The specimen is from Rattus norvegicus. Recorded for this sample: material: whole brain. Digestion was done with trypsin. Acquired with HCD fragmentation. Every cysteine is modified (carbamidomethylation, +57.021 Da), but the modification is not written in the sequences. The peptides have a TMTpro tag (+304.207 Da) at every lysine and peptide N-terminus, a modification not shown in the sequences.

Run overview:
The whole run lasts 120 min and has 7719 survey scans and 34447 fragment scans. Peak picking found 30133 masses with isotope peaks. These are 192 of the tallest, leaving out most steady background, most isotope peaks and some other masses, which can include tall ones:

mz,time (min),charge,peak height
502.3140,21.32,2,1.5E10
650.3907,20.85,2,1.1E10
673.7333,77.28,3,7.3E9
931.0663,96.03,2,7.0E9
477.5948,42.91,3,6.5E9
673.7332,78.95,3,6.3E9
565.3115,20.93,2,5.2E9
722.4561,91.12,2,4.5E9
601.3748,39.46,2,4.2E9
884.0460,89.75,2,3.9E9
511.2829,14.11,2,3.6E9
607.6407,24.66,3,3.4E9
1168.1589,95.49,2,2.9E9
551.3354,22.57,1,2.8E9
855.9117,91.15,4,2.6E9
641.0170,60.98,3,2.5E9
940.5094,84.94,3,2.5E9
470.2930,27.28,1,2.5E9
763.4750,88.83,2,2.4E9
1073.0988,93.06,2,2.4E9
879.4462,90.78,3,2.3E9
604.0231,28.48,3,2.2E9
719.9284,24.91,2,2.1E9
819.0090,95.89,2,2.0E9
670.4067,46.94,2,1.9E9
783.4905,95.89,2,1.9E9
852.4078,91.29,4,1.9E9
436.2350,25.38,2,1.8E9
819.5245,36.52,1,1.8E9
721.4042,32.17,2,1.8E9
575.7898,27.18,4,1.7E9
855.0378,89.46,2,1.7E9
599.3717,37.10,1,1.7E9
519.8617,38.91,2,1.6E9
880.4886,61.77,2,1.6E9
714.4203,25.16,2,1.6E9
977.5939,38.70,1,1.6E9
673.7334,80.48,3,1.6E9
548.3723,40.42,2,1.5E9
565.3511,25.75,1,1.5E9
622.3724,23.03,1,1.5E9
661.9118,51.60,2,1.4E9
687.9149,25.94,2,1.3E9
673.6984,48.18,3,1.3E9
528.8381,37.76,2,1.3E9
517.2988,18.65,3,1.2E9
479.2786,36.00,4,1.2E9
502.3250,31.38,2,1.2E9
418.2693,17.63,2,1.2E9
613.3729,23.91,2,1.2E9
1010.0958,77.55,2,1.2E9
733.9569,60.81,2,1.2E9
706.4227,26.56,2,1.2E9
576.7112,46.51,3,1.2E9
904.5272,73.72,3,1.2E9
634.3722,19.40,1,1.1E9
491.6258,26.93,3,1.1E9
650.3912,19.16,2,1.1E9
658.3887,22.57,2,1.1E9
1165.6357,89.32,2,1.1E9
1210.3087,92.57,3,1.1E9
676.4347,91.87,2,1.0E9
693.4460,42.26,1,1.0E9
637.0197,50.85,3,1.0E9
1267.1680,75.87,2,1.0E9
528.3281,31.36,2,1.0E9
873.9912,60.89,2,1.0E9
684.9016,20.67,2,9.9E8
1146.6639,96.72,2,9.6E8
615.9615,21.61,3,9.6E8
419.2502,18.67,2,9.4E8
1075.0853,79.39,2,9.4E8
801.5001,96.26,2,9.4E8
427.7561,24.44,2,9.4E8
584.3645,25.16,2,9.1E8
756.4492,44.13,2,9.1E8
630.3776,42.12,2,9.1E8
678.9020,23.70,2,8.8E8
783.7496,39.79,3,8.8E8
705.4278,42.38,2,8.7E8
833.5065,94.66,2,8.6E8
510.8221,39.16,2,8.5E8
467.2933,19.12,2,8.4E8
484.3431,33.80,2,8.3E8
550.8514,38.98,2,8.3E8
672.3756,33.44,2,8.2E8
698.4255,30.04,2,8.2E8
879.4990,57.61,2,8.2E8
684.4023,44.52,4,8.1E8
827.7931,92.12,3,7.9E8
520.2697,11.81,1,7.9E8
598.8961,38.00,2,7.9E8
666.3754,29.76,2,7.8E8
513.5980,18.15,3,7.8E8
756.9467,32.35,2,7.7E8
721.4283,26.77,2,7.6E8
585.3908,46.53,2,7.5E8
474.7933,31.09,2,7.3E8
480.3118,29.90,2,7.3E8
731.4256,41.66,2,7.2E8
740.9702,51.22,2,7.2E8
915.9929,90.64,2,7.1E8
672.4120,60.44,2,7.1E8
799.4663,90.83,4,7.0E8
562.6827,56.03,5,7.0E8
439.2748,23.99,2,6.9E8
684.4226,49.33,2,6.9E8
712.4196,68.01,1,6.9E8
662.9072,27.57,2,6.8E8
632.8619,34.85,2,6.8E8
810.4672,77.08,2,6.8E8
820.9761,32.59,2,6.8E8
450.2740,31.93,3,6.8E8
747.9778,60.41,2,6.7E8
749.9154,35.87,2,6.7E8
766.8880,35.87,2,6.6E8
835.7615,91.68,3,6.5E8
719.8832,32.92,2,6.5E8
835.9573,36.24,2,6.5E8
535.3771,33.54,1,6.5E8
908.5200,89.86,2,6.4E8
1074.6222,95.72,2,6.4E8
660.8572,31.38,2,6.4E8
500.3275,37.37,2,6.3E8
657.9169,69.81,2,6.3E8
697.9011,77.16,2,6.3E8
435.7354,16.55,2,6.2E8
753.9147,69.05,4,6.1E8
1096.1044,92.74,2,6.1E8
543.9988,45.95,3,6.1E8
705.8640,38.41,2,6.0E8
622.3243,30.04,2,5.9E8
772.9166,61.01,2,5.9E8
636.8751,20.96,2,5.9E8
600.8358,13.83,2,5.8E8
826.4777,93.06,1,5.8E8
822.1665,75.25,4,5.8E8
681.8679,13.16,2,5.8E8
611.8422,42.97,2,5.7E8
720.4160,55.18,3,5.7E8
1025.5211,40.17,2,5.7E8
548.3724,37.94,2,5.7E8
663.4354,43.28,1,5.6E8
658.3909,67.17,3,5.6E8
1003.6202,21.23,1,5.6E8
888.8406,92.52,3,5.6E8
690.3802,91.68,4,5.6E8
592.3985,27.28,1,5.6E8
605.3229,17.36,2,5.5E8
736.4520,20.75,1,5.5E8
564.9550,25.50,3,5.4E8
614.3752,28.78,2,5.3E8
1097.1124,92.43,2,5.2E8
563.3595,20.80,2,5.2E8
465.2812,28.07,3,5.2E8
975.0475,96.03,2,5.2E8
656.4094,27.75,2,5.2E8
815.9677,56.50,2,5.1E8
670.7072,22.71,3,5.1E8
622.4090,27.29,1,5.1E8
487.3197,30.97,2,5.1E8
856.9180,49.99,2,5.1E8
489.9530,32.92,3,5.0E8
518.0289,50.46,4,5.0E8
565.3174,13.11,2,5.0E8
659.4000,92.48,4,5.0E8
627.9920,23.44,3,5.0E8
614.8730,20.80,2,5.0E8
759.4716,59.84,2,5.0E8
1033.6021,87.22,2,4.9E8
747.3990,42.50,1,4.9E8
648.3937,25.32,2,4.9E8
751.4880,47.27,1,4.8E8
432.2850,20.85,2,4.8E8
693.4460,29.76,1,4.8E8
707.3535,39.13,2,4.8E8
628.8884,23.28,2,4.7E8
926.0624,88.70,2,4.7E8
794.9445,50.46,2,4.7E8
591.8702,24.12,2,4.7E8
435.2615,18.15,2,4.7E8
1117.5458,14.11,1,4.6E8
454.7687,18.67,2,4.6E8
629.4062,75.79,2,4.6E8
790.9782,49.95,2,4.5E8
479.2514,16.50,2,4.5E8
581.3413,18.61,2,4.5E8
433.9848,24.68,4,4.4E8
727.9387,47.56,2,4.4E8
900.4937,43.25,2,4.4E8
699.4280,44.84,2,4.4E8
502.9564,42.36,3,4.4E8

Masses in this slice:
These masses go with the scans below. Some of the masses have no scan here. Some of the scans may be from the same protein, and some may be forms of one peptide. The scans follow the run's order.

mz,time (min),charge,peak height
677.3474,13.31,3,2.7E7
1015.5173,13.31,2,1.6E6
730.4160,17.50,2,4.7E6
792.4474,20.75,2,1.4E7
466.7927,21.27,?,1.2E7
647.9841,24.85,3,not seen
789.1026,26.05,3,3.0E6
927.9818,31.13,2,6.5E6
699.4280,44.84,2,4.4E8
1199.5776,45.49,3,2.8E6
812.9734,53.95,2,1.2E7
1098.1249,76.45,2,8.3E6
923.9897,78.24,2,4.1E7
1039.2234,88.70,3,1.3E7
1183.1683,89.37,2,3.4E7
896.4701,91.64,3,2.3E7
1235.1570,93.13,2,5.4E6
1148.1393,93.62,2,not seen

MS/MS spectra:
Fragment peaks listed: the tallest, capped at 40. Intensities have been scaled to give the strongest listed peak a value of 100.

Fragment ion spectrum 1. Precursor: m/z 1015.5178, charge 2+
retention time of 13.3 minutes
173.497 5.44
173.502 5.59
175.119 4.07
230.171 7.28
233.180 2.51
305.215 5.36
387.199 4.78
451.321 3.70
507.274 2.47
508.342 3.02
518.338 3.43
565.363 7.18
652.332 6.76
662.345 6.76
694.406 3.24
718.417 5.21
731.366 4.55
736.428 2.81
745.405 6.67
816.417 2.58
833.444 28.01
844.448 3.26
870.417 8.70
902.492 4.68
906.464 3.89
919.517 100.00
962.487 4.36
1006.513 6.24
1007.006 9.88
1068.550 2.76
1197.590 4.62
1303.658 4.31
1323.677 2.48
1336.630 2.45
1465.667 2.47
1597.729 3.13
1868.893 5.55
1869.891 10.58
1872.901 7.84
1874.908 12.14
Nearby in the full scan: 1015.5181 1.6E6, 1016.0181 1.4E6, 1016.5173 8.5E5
Potential peptides:
1) GRAEDEGSTEEGGK (high, 99%)
Source protein: Transcription elongation factor A like 5 (Tceal5, M0RDJ7)
What each peak is: 833.444 is b5 | 1007.006 is p-NH3++ | 565.363 is y3 | 1006.513 is p-H2O++ | 305.215 is intact tag | 718.417 is b4 | 1197.590 is y9 | 962.487 is b6 | 451.321 is y1 | 518.338 is b2 | 694.406 is y4 | 508.342 is y2 | 1068.550 is y8 | 816.417 is b5-NH3 | 1465.667 is b11 | 1336.630 is b10

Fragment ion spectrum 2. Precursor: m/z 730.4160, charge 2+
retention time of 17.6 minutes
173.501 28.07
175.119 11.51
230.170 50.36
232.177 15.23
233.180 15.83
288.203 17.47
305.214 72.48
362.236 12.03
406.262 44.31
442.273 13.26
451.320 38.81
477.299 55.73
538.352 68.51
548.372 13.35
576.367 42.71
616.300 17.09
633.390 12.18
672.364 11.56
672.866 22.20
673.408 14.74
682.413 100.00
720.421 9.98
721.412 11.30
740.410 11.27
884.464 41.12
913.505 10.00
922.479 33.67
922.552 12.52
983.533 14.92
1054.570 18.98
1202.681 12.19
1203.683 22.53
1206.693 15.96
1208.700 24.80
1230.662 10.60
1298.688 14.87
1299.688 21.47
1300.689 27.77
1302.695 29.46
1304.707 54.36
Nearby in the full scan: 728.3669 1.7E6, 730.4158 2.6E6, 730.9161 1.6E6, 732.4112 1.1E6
Potential peptides:
1) TAVGSSDSK (high, 99%)
Source protein: Rho guanine nucleotide exchange factor 11 (Arhgef11, Q9ES67)
What each peak is: 305.214 is intact tag | 538.352 is y2 | 477.299 is b2 | 406.262 is b1 | 576.367 is b3 | 884.464 is y6 | 451.320 is y1 | 922.479 is b7 | 1054.570 is y8 | 983.533 is y7 | 548.372 is a3 | 633.390 is b4 | 721.412 is p-H2O++ | 740.410 is y4 | 720.421 is b5

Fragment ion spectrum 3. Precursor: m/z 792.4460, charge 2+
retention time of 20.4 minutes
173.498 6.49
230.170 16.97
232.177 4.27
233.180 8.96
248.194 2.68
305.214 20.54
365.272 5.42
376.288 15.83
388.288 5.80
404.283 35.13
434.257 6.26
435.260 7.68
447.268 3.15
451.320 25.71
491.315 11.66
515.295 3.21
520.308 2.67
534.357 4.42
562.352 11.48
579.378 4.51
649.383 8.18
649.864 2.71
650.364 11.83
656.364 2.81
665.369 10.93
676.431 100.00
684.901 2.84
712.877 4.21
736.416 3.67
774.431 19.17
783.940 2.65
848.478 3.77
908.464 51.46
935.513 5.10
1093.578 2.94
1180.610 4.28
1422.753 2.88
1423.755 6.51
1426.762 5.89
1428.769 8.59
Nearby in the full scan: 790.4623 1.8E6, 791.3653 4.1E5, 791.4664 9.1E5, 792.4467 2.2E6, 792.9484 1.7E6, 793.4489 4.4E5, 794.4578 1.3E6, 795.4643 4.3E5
Potential peptides:
1) VSASSGDPQK (high, 99%)
Source protein: Adenosine receptor A1 (Adora1, P25099)
What each peak is: 676.431 is y3 | 908.464 is b7 | 404.283 is b1 | 451.320 is y1 | 305.214 is intact tag | 774.431 is y4-NH3 | 376.288 is a1 | 491.315 is b2 | 562.352 is b3 | 649.383 is b4 | 935.513 is y6 | 579.378 is y2 | 534.357 is a3 | 1180.610 is y9 | 848.478 is y5 | 736.416 is b5 | 1093.578 is y8 | 783.940 is p-NH3++

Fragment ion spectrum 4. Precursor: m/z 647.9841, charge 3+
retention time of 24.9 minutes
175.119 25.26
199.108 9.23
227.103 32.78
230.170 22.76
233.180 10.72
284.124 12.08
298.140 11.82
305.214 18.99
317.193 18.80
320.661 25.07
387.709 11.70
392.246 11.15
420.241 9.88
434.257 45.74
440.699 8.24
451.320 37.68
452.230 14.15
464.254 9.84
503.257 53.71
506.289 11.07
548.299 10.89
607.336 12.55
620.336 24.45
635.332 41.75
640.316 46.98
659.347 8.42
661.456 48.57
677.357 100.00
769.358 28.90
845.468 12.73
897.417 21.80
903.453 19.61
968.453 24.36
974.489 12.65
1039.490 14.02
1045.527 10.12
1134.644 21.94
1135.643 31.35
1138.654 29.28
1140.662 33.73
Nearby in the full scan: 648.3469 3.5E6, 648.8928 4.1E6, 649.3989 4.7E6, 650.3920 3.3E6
Potential peptides:
1) EWGPEAAQEHGEAAR (high, 99%)
Source protein: 5E5 antigen (Q63003)
What each peak is: 677.357 is b3 | 503.257 is y5 | 640.316 is y6 | 434.257 is b1 | 227.103 is internal-PE | 769.358 is y7 | 175.119 is y1 | 320.661 is y6++ | 620.336 is b2 | 968.453 is y9 | 897.417 is y8 | 903.453 is b5 | 305.214 is intact tag | 317.193 is y3 | 1039.490 is y10 | 974.489 is b6 | 284.124 is internal-GPE | 298.140 is internal-PEA | 1045.527 is b7 | 199.108 is internal-PE-CO | 659.347 is b3-H2O | 440.699 is y8-NH3++

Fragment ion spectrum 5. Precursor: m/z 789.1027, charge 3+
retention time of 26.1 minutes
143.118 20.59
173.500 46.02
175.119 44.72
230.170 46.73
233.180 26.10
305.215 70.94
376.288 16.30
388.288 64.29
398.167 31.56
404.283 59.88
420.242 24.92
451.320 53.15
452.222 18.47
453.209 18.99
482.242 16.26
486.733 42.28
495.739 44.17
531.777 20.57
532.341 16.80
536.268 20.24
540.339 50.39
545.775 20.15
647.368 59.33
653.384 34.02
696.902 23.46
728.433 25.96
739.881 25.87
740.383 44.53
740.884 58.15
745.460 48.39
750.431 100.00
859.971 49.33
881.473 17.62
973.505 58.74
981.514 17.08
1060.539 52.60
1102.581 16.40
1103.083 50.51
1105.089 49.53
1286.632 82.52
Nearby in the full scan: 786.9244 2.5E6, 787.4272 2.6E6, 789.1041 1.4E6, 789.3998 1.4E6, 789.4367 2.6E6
Potential peptides:
1) VQDKPESPSGSTQIQR (fairly high, 90%)
Source protein: Unconventional myosin-IXb (Myo9b, Q63358)
What each peak is: 1286.632 is y12 | 305.215 is intact tag | 404.283 is b1 | 647.368 is b3 | 973.505 is y9 | 1060.539 is y10 | 540.339 is b4++ | 859.971 is y13++ | 175.119 is y1 | 653.384 is b6++ | 696.902 is b7++ | 981.514 is y15++ | 532.341 is b2 | 376.288 is a1

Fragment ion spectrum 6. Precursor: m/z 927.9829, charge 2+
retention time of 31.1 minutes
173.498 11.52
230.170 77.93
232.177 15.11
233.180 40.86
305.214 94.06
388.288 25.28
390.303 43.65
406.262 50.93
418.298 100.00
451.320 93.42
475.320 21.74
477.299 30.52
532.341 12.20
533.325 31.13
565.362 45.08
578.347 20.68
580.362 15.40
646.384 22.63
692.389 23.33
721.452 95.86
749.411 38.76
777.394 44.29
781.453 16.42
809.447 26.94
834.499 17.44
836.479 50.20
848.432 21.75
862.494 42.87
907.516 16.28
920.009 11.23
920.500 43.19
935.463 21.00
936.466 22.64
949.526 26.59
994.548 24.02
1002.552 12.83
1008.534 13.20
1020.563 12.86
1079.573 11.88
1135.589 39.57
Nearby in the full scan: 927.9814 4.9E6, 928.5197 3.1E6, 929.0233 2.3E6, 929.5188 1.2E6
Potential peptides:
1) LDEDASPNEEK (high, 99%)
Source protein: Kinesin light chain (Klc2, A0A8I5Y868)
What each peak is: 418.298 is b1 | 305.214 is intact tag | 451.320 is y1 | 777.394 is b4 | 390.303 is a1 | 920.500 is y5 | 533.325 is b2 | 936.466 is b6 13C | 848.432 is b5 | 935.463 is b6 | 580.362 is y2

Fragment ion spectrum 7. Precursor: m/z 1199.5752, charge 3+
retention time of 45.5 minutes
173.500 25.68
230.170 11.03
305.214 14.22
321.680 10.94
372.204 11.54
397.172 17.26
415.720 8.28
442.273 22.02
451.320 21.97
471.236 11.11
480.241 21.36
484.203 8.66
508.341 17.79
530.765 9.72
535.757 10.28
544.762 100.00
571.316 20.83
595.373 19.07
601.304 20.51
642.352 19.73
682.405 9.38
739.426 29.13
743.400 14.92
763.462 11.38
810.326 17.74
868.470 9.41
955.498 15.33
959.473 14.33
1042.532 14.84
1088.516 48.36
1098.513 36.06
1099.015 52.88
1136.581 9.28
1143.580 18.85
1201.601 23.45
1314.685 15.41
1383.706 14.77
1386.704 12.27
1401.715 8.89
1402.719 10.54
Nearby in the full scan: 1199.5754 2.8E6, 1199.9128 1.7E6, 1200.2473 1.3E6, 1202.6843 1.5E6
Potential peptides:
1) HEATSEEILSPPSDSGGPDGSVTSSEGSSGK (fairly high, 90%)
Source protein: F-actin monooxygenase (Mical3, A0A8I6A4K7)
What each peak is: 544.762 is b7++ | 1099.015 is y21++ 13C | 1088.516 is b7 | 1098.513 is y21++ | 739.426 is y5 | 1201.601 is b8 | 442.273 is b1 | 451.320 is y1 | 480.241 is b6++ | 571.316 is b2 | 601.304 is b8++ | 642.352 is b3 | 595.373 is y3 | 1143.580 is y9 | 508.341 is y2 | 397.172 is internal-PPSD | 1314.685 is b9 | 955.498 is y7 | 743.400 is b4 | 1042.532 is y8 | 1383.706 is b10-H2O | 959.473 is b6 | 305.214 is intact tag | 1386.704 is y12 | 372.204 is b4++ | 471.236 is b6-H2O++ | 321.680 is b3++ | 1402.719 is b10 13C | 535.757 is b7-H2O++ | 868.470 is y6 | 682.405 is y4 | 1401.715 is b10 | 484.203 is internal-PPSDS | 415.720 is b5++

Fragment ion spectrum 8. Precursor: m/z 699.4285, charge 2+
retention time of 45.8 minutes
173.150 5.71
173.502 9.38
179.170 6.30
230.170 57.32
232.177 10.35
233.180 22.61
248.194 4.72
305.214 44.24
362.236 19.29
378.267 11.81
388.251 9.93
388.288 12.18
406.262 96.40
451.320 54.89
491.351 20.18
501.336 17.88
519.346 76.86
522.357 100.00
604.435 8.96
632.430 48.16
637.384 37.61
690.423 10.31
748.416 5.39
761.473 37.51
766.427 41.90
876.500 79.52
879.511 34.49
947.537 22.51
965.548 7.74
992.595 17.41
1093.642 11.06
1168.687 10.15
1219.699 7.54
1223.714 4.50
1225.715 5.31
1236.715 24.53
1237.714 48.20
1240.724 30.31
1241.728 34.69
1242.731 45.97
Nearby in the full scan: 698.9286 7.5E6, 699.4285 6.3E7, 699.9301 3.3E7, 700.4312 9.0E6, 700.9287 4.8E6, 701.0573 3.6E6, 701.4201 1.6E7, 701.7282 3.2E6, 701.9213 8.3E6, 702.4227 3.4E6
Potential peptides:
1) TIIEDAK (high, 99%)
Source protein: MICOS complex subunit Mic60 (Immt, Q3KR86)
What each peak is: 522.357 is y2 | 406.262 is b1 | 876.500 is b5 | 519.346 is b2 | 451.320 is y1 | 632.430 is b3 | 305.214 is intact tag | 766.427 is y4 | 637.384 is y3 | 761.473 is b4 | 879.511 is y5 | 947.537 is b6 | 491.351 is a2 | 501.336 is b2-H2O | 992.595 is y6 | 378.267 is a1 | 690.423 is p-H2O++ | 604.435 is a3 | 748.416 is y4-H2O

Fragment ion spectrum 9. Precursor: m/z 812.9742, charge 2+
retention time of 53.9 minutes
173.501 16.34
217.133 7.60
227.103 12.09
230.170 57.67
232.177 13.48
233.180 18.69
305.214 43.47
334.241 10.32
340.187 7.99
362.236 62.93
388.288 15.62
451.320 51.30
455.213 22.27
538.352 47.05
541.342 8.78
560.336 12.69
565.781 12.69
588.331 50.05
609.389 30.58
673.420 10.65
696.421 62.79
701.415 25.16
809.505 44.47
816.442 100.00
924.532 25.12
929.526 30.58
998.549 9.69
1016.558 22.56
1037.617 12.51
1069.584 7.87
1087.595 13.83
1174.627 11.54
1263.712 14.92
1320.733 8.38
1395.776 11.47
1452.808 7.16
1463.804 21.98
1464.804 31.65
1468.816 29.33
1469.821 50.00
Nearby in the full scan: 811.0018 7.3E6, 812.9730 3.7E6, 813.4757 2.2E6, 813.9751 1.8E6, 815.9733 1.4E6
Potential peptides:
1) GPELDISASK (high, 99%)
Source protein: AHNAK nucleoprotein (Ahnak, A0ABK0LFP9)
What each peak is: 816.442 is b5 | 362.236 is b1 | 696.421 is y4 | 451.320 is y1 | 588.331 is b3 | 538.352 is y2 | 809.505 is y5 | 305.214 is intact tag | 609.389 is y3 | 929.526 is b6 | 701.415 is b4 | 924.532 is y6 | 1016.558 is b7 | 455.213 is internal-PELD | 1263.712 is y9 | 1087.595 is b8 | 560.336 is a3 | 1037.617 is y7 | 227.103 is internal-PE | 1174.627 is b9 | 673.420 is a4 | 334.241 is a1 | 998.549 is b7-H2O | 340.187 is internal-PEL | 1069.584 is b8-H2O

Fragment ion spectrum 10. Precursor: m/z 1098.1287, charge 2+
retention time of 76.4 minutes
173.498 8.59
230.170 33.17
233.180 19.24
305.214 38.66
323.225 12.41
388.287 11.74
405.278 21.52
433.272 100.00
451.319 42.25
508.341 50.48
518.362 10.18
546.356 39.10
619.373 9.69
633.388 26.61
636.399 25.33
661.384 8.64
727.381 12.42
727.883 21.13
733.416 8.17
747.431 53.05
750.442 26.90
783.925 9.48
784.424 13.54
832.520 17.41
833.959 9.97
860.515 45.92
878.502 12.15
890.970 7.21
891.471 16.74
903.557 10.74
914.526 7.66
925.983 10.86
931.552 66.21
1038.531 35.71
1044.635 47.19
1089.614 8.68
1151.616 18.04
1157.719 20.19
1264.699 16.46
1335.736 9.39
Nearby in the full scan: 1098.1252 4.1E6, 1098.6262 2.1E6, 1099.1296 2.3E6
Potential peptides:
1) QLSNLALLCQNQGK (high, 99%)
Source protein: Kinesin light chain (Klc2, A0A8I5Y868)
What each peak is: 433.272 is b1 | 931.552 is b6 | 747.431 is b4 | 508.341 is y2 | 1044.635 is b7 | 860.515 is b5 | 451.319 is y1 | 546.356 is b2 | 305.214 is intact tag | 1038.531 is y6 | 750.442 is y4 | 633.388 is b3 | 636.399 is y3 | 405.278 is a1 | 1157.719 is b8 | 1151.616 is y7 | 832.520 is a5 | 1264.699 is y8 | 878.502 is y5 | 903.557 is a6 | 518.362 is a2 | 619.373 is y3-NH3 | 1335.736 is y9 | 1089.614 is p-NH3++ | 733.416 is y4-NH3 | 914.526 is b6-NH3

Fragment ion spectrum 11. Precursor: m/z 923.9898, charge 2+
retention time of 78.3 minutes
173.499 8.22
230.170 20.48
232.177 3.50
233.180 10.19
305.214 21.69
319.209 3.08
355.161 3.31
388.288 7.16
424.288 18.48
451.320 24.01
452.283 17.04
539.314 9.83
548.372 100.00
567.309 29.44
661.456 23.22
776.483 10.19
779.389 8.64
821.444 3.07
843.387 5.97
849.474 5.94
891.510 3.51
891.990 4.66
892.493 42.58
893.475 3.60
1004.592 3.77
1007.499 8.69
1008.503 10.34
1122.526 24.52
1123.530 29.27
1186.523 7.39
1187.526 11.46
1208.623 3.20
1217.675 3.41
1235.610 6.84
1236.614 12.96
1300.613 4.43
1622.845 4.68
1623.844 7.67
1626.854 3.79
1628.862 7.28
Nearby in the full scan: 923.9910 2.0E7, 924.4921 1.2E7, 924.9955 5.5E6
Potential peptides:
1) FDM(ox)ELDDLPK (high, 99%)
Source protein: Mitogen-activated protein kinase 3 (Mapk3, P21708) (or a close relative)
What each peak is: 548.372 is y2 | 567.309 is b2 | 1123.530 is b7-CH4SO 13C | 1122.526 is b7-CH4SO | 451.320 is y1 | 661.456 is y3 | 305.214 is intact tag | 424.288 is a1 | 452.283 is b1 | 1008.503 is b6-CH4SO 13C | 776.483 is y4 | 539.314 is a2 | 1007.499 is b6-CH4SO | 779.389 is b4-CH4SO | 1186.523 is b7 | 1235.610 is b8-CH4SO | 843.387 is b4 | 891.990 is p-CH4SO++ | 1004.592 is y6 | 891.510 is y5

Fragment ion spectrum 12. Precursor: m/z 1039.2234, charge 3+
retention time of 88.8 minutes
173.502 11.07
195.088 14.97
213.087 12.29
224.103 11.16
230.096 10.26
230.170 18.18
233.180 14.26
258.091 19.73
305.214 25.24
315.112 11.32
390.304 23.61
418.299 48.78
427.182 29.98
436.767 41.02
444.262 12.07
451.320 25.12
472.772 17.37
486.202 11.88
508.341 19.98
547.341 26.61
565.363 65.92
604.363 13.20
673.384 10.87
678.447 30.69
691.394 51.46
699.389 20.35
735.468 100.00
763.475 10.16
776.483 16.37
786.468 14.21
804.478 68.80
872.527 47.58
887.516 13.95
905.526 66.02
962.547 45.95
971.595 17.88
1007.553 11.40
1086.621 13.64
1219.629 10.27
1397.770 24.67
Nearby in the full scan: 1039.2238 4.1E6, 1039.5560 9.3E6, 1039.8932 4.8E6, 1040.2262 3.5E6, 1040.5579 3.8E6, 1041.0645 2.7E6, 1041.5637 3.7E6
Potential peptides:
1) IEGSITGPCVEIGTPDVDVHGLGGK (high, 99%)
Source protein: AHNAK nucleoprotein (Ahnak, A0ABK0LFP9)
What each peak is: 735.468 is y5 | 804.478 is b5 | 905.526 is b6 | 565.363 is y3 | 691.394 is b4 | 418.299 is b1 | 872.527 is y6 | 962.547 is b7 | 436.767 is y6++ | 678.447 is y4 | 427.182 is internal-PDVD | 547.341 is b2 | 305.214 is intact tag | 451.320 is y1 | 1397.770 is y11 | 390.304 is a1 | 699.389 is y11++ | 508.341 is y2 | 258.091 is internal-PC | 971.595 is y7 | 776.483 is a5 | 195.088 is internal-HG | 786.468 is b5-H2O | 887.516 is b6-H2O | 1086.621 is y8 | 604.363 is b3 | 213.087 is internal-PD | 486.202 is internal-PCVE | 315.112 is internal-GPC | 673.384 is b4-H2O | 1219.629 is b9 | 230.096 is internal-PC-CO

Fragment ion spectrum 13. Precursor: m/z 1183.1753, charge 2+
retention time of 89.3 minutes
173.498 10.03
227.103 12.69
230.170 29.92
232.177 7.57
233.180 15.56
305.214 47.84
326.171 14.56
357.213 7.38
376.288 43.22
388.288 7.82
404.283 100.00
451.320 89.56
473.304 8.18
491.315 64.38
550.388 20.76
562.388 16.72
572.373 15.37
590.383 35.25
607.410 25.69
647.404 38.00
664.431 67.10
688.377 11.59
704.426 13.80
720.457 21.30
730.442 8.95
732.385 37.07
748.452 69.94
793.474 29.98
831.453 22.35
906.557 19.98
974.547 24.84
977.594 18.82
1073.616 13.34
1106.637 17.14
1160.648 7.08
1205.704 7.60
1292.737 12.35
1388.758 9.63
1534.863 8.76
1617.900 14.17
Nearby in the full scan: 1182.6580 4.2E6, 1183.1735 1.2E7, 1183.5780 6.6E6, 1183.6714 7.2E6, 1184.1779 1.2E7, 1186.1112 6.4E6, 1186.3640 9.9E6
Potential peptides:
1) VSVGTPEVSVEALEGGVK (high, 99%)
Source protein: AHNAK nucleoprotein (Ahnak, A0ABK0LFP9)
What each peak is: 404.283 is b1 | 451.320 is y1 | 748.452 is b5 | 664.431 is y4 | 491.315 is b2 | 305.214 is intact tag | 376.288 is a1 | 647.404 is b4 | 590.383 is b3 | 793.474 is y5 | 607.410 is y3 | 974.547 is b7 | 720.457 is a5 | 550.388 is y2 | 906.557 is y6 | 977.594 is y7 | 1106.637 is y8 | 562.388 is a3 | 572.373 is b3-H2O | 326.171 is internal-PEV | 1617.900 is y13 | 1073.616 is b8 | 227.103 is internal-PE | 1292.737 is y10 | 1388.758 is b11 | 730.442 is b5-H2O | 473.304 is b2-H2O | 1205.704 is y9 | 1160.648 is b9

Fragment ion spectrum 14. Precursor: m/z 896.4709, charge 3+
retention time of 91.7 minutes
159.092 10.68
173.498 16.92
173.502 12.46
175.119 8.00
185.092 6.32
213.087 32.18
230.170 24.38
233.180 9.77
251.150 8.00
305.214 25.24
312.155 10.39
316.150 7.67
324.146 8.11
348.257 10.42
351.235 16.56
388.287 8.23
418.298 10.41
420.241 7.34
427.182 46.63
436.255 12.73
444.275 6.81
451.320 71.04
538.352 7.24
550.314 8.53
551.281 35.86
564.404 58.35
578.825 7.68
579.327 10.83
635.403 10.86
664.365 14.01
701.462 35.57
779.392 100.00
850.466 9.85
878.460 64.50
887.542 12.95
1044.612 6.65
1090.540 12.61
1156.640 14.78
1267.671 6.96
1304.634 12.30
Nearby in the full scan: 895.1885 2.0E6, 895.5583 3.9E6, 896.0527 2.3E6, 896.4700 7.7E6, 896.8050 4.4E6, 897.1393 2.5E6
Potential peptides:
1) MDIDVPDVDVQGPDWHLK (high, 99%)
Source protein: AHNAK nucleoprotein (Ahnak, A0ABK0LFP9)
What each peak is: 779.392 is b4 | 451.320 is y1 | 878.460 is b5 | 564.404 is y2 | 427.182 is internal-DVPD | 551.281 is b2 | 701.462 is y3 | 213.087 is internal-PD | 305.214 is intact tag | 351.235 is y3++ | 1156.640 is y7 | 664.365 is b3 | 887.542 is y4 | 436.255 is b1 | 1090.540 is b7 | 1304.634 is b9 | 579.327 is y7++ 13C | 159.092 is immonium W | 312.155 is internal-DVP | 850.466 is a5 | 550.314 is y6++ | 324.146 is internal-WH | 251.150 is internal-HL | 578.825 is y7++ | 1267.671 is y8-NH3 | 444.275 is y4++ | 185.092 is internal-PD-CO

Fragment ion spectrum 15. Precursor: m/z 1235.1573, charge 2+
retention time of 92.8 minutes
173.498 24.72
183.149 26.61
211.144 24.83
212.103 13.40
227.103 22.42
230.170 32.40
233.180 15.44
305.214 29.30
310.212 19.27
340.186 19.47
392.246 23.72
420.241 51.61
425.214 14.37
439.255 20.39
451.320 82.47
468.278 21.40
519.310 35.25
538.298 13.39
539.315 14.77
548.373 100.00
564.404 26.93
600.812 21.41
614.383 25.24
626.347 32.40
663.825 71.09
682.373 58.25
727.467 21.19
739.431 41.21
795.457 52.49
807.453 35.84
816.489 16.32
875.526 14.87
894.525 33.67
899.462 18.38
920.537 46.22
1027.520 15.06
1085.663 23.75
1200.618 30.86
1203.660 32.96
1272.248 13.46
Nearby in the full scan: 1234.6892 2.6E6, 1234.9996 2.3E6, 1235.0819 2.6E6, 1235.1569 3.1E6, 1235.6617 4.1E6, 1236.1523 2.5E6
Potential peptides:
1) DVYIVQDLM(ox)ETDLYK (high, 99%)
Source protein: Mitogen-activated protein kinase 3 (Mapk3, P21708) (or a close relative)
What each peak is: 451.320 is y1 | 682.373 is b3 | 795.457 is b4 | 420.241 is b1 | 519.310 is b2 | 894.525 is b5 | 305.214 is intact tag | 614.383 is y2 | 392.246 is a1 | 727.467 is y3

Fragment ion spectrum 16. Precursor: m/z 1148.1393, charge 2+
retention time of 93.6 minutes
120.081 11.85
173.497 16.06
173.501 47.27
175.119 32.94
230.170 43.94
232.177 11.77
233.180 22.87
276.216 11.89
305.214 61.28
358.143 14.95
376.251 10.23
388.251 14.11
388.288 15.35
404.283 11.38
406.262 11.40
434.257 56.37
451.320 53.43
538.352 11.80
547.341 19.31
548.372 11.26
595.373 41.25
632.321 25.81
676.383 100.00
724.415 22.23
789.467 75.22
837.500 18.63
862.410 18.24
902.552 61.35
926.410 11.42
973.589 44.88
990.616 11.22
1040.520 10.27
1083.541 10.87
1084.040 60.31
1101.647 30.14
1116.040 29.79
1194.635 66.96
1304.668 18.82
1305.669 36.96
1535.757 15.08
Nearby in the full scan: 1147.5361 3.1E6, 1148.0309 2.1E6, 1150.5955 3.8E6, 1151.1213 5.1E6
Potential peptides:
1) ELELLAQPMELEGSK (high, 99%)
Source protein: Coiled-coil domain-containing protein 141 (Ccdc141, D3ZEY0)
What each peak is: 676.383 is b3 | 789.467 is b4 | 1194.635 is y8 | 902.552 is b5 | 305.214 is intact tag | 434.257 is b1 | 451.320 is y1 | 973.589 is b6 | 595.373 is y3 | 1305.669 is y9-NH3 | 1101.647 is b7 | 724.415 is y4 | 547.341 is b2 | 837.500 is y5 | 358.143 is internal-PME | 538.352 is y2 | 406.262 is a1

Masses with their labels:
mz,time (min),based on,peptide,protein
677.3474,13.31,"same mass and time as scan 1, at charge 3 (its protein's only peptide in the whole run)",GRAEDEGSTEEGGK,Tceal5 (rests on one peptide)
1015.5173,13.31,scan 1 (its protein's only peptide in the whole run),GRAEDEGSTEEGGK,Tceal5 (rests on one peptide)
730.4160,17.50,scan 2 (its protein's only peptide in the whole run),TAVGSSDSK,Arhgef11 (rests on one peptide)
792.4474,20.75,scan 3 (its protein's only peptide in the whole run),VSASSGDPQK,Adora1 (rests on one peptide)
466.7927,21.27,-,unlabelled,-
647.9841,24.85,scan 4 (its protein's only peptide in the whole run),EWGPEAAQEHGEAAR,5E5 antigen (Q63003) (rests on one peptide)
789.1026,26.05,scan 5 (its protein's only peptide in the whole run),VQDKPESPSGSTQIQR,Myo9b (rests on one peptide)
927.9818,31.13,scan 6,LDEDASPNEEK,Klc2
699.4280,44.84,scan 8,TIIEDAK,Immt
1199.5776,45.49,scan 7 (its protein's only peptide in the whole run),HEATSEEILSPPSDSGGPDGSVTSSEGSSGK,Mical3 (rests on one peptide)
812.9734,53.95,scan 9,GPELDISASK,Ahnak
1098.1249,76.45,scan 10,QLSNLALLCQNQGK,Klc2
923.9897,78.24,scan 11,FDM(ox)ELDDLPK,Mapk3 (or a close relative)
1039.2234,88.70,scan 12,IEGSITGPCVEIGTPDVDVHGLGGK,Ahnak
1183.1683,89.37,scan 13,VSVGTPEVSVEALEGGVK,Ahnak
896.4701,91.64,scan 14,MDIDVPDVDVQGPDWHLK,Ahnak
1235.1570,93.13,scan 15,DVYIVQDLM(ox)ETDLYK,Mapk3 (or a close relative)
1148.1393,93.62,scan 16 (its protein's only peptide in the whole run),ELELLAQPMELEGSK,Ccdc141 (rests on one peptide)

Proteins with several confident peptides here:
- Scans 6 and 10: 2 peptides of Kinesin light chain (Klc2, A0A8I5Y868). These scans cover residues 216-226 and 396-409 of its 692 residues.
- Scans 9, 12, 13 and 14: 4 peptides of AHNAK nucleoprotein (Ahnak, A0ABK0LFP9). These scans cover residues 446-470, 2766-2775, 3019-3036 and 5187-5204 of its 5678 residues.
- Scans 11 and 15: 2 peptides of Mitogen-activated protein kinase 3 (Mapk3, P21708). These scans cover residues 118-132 and 349-358 of its 380 residues. Each could also come from a close relative.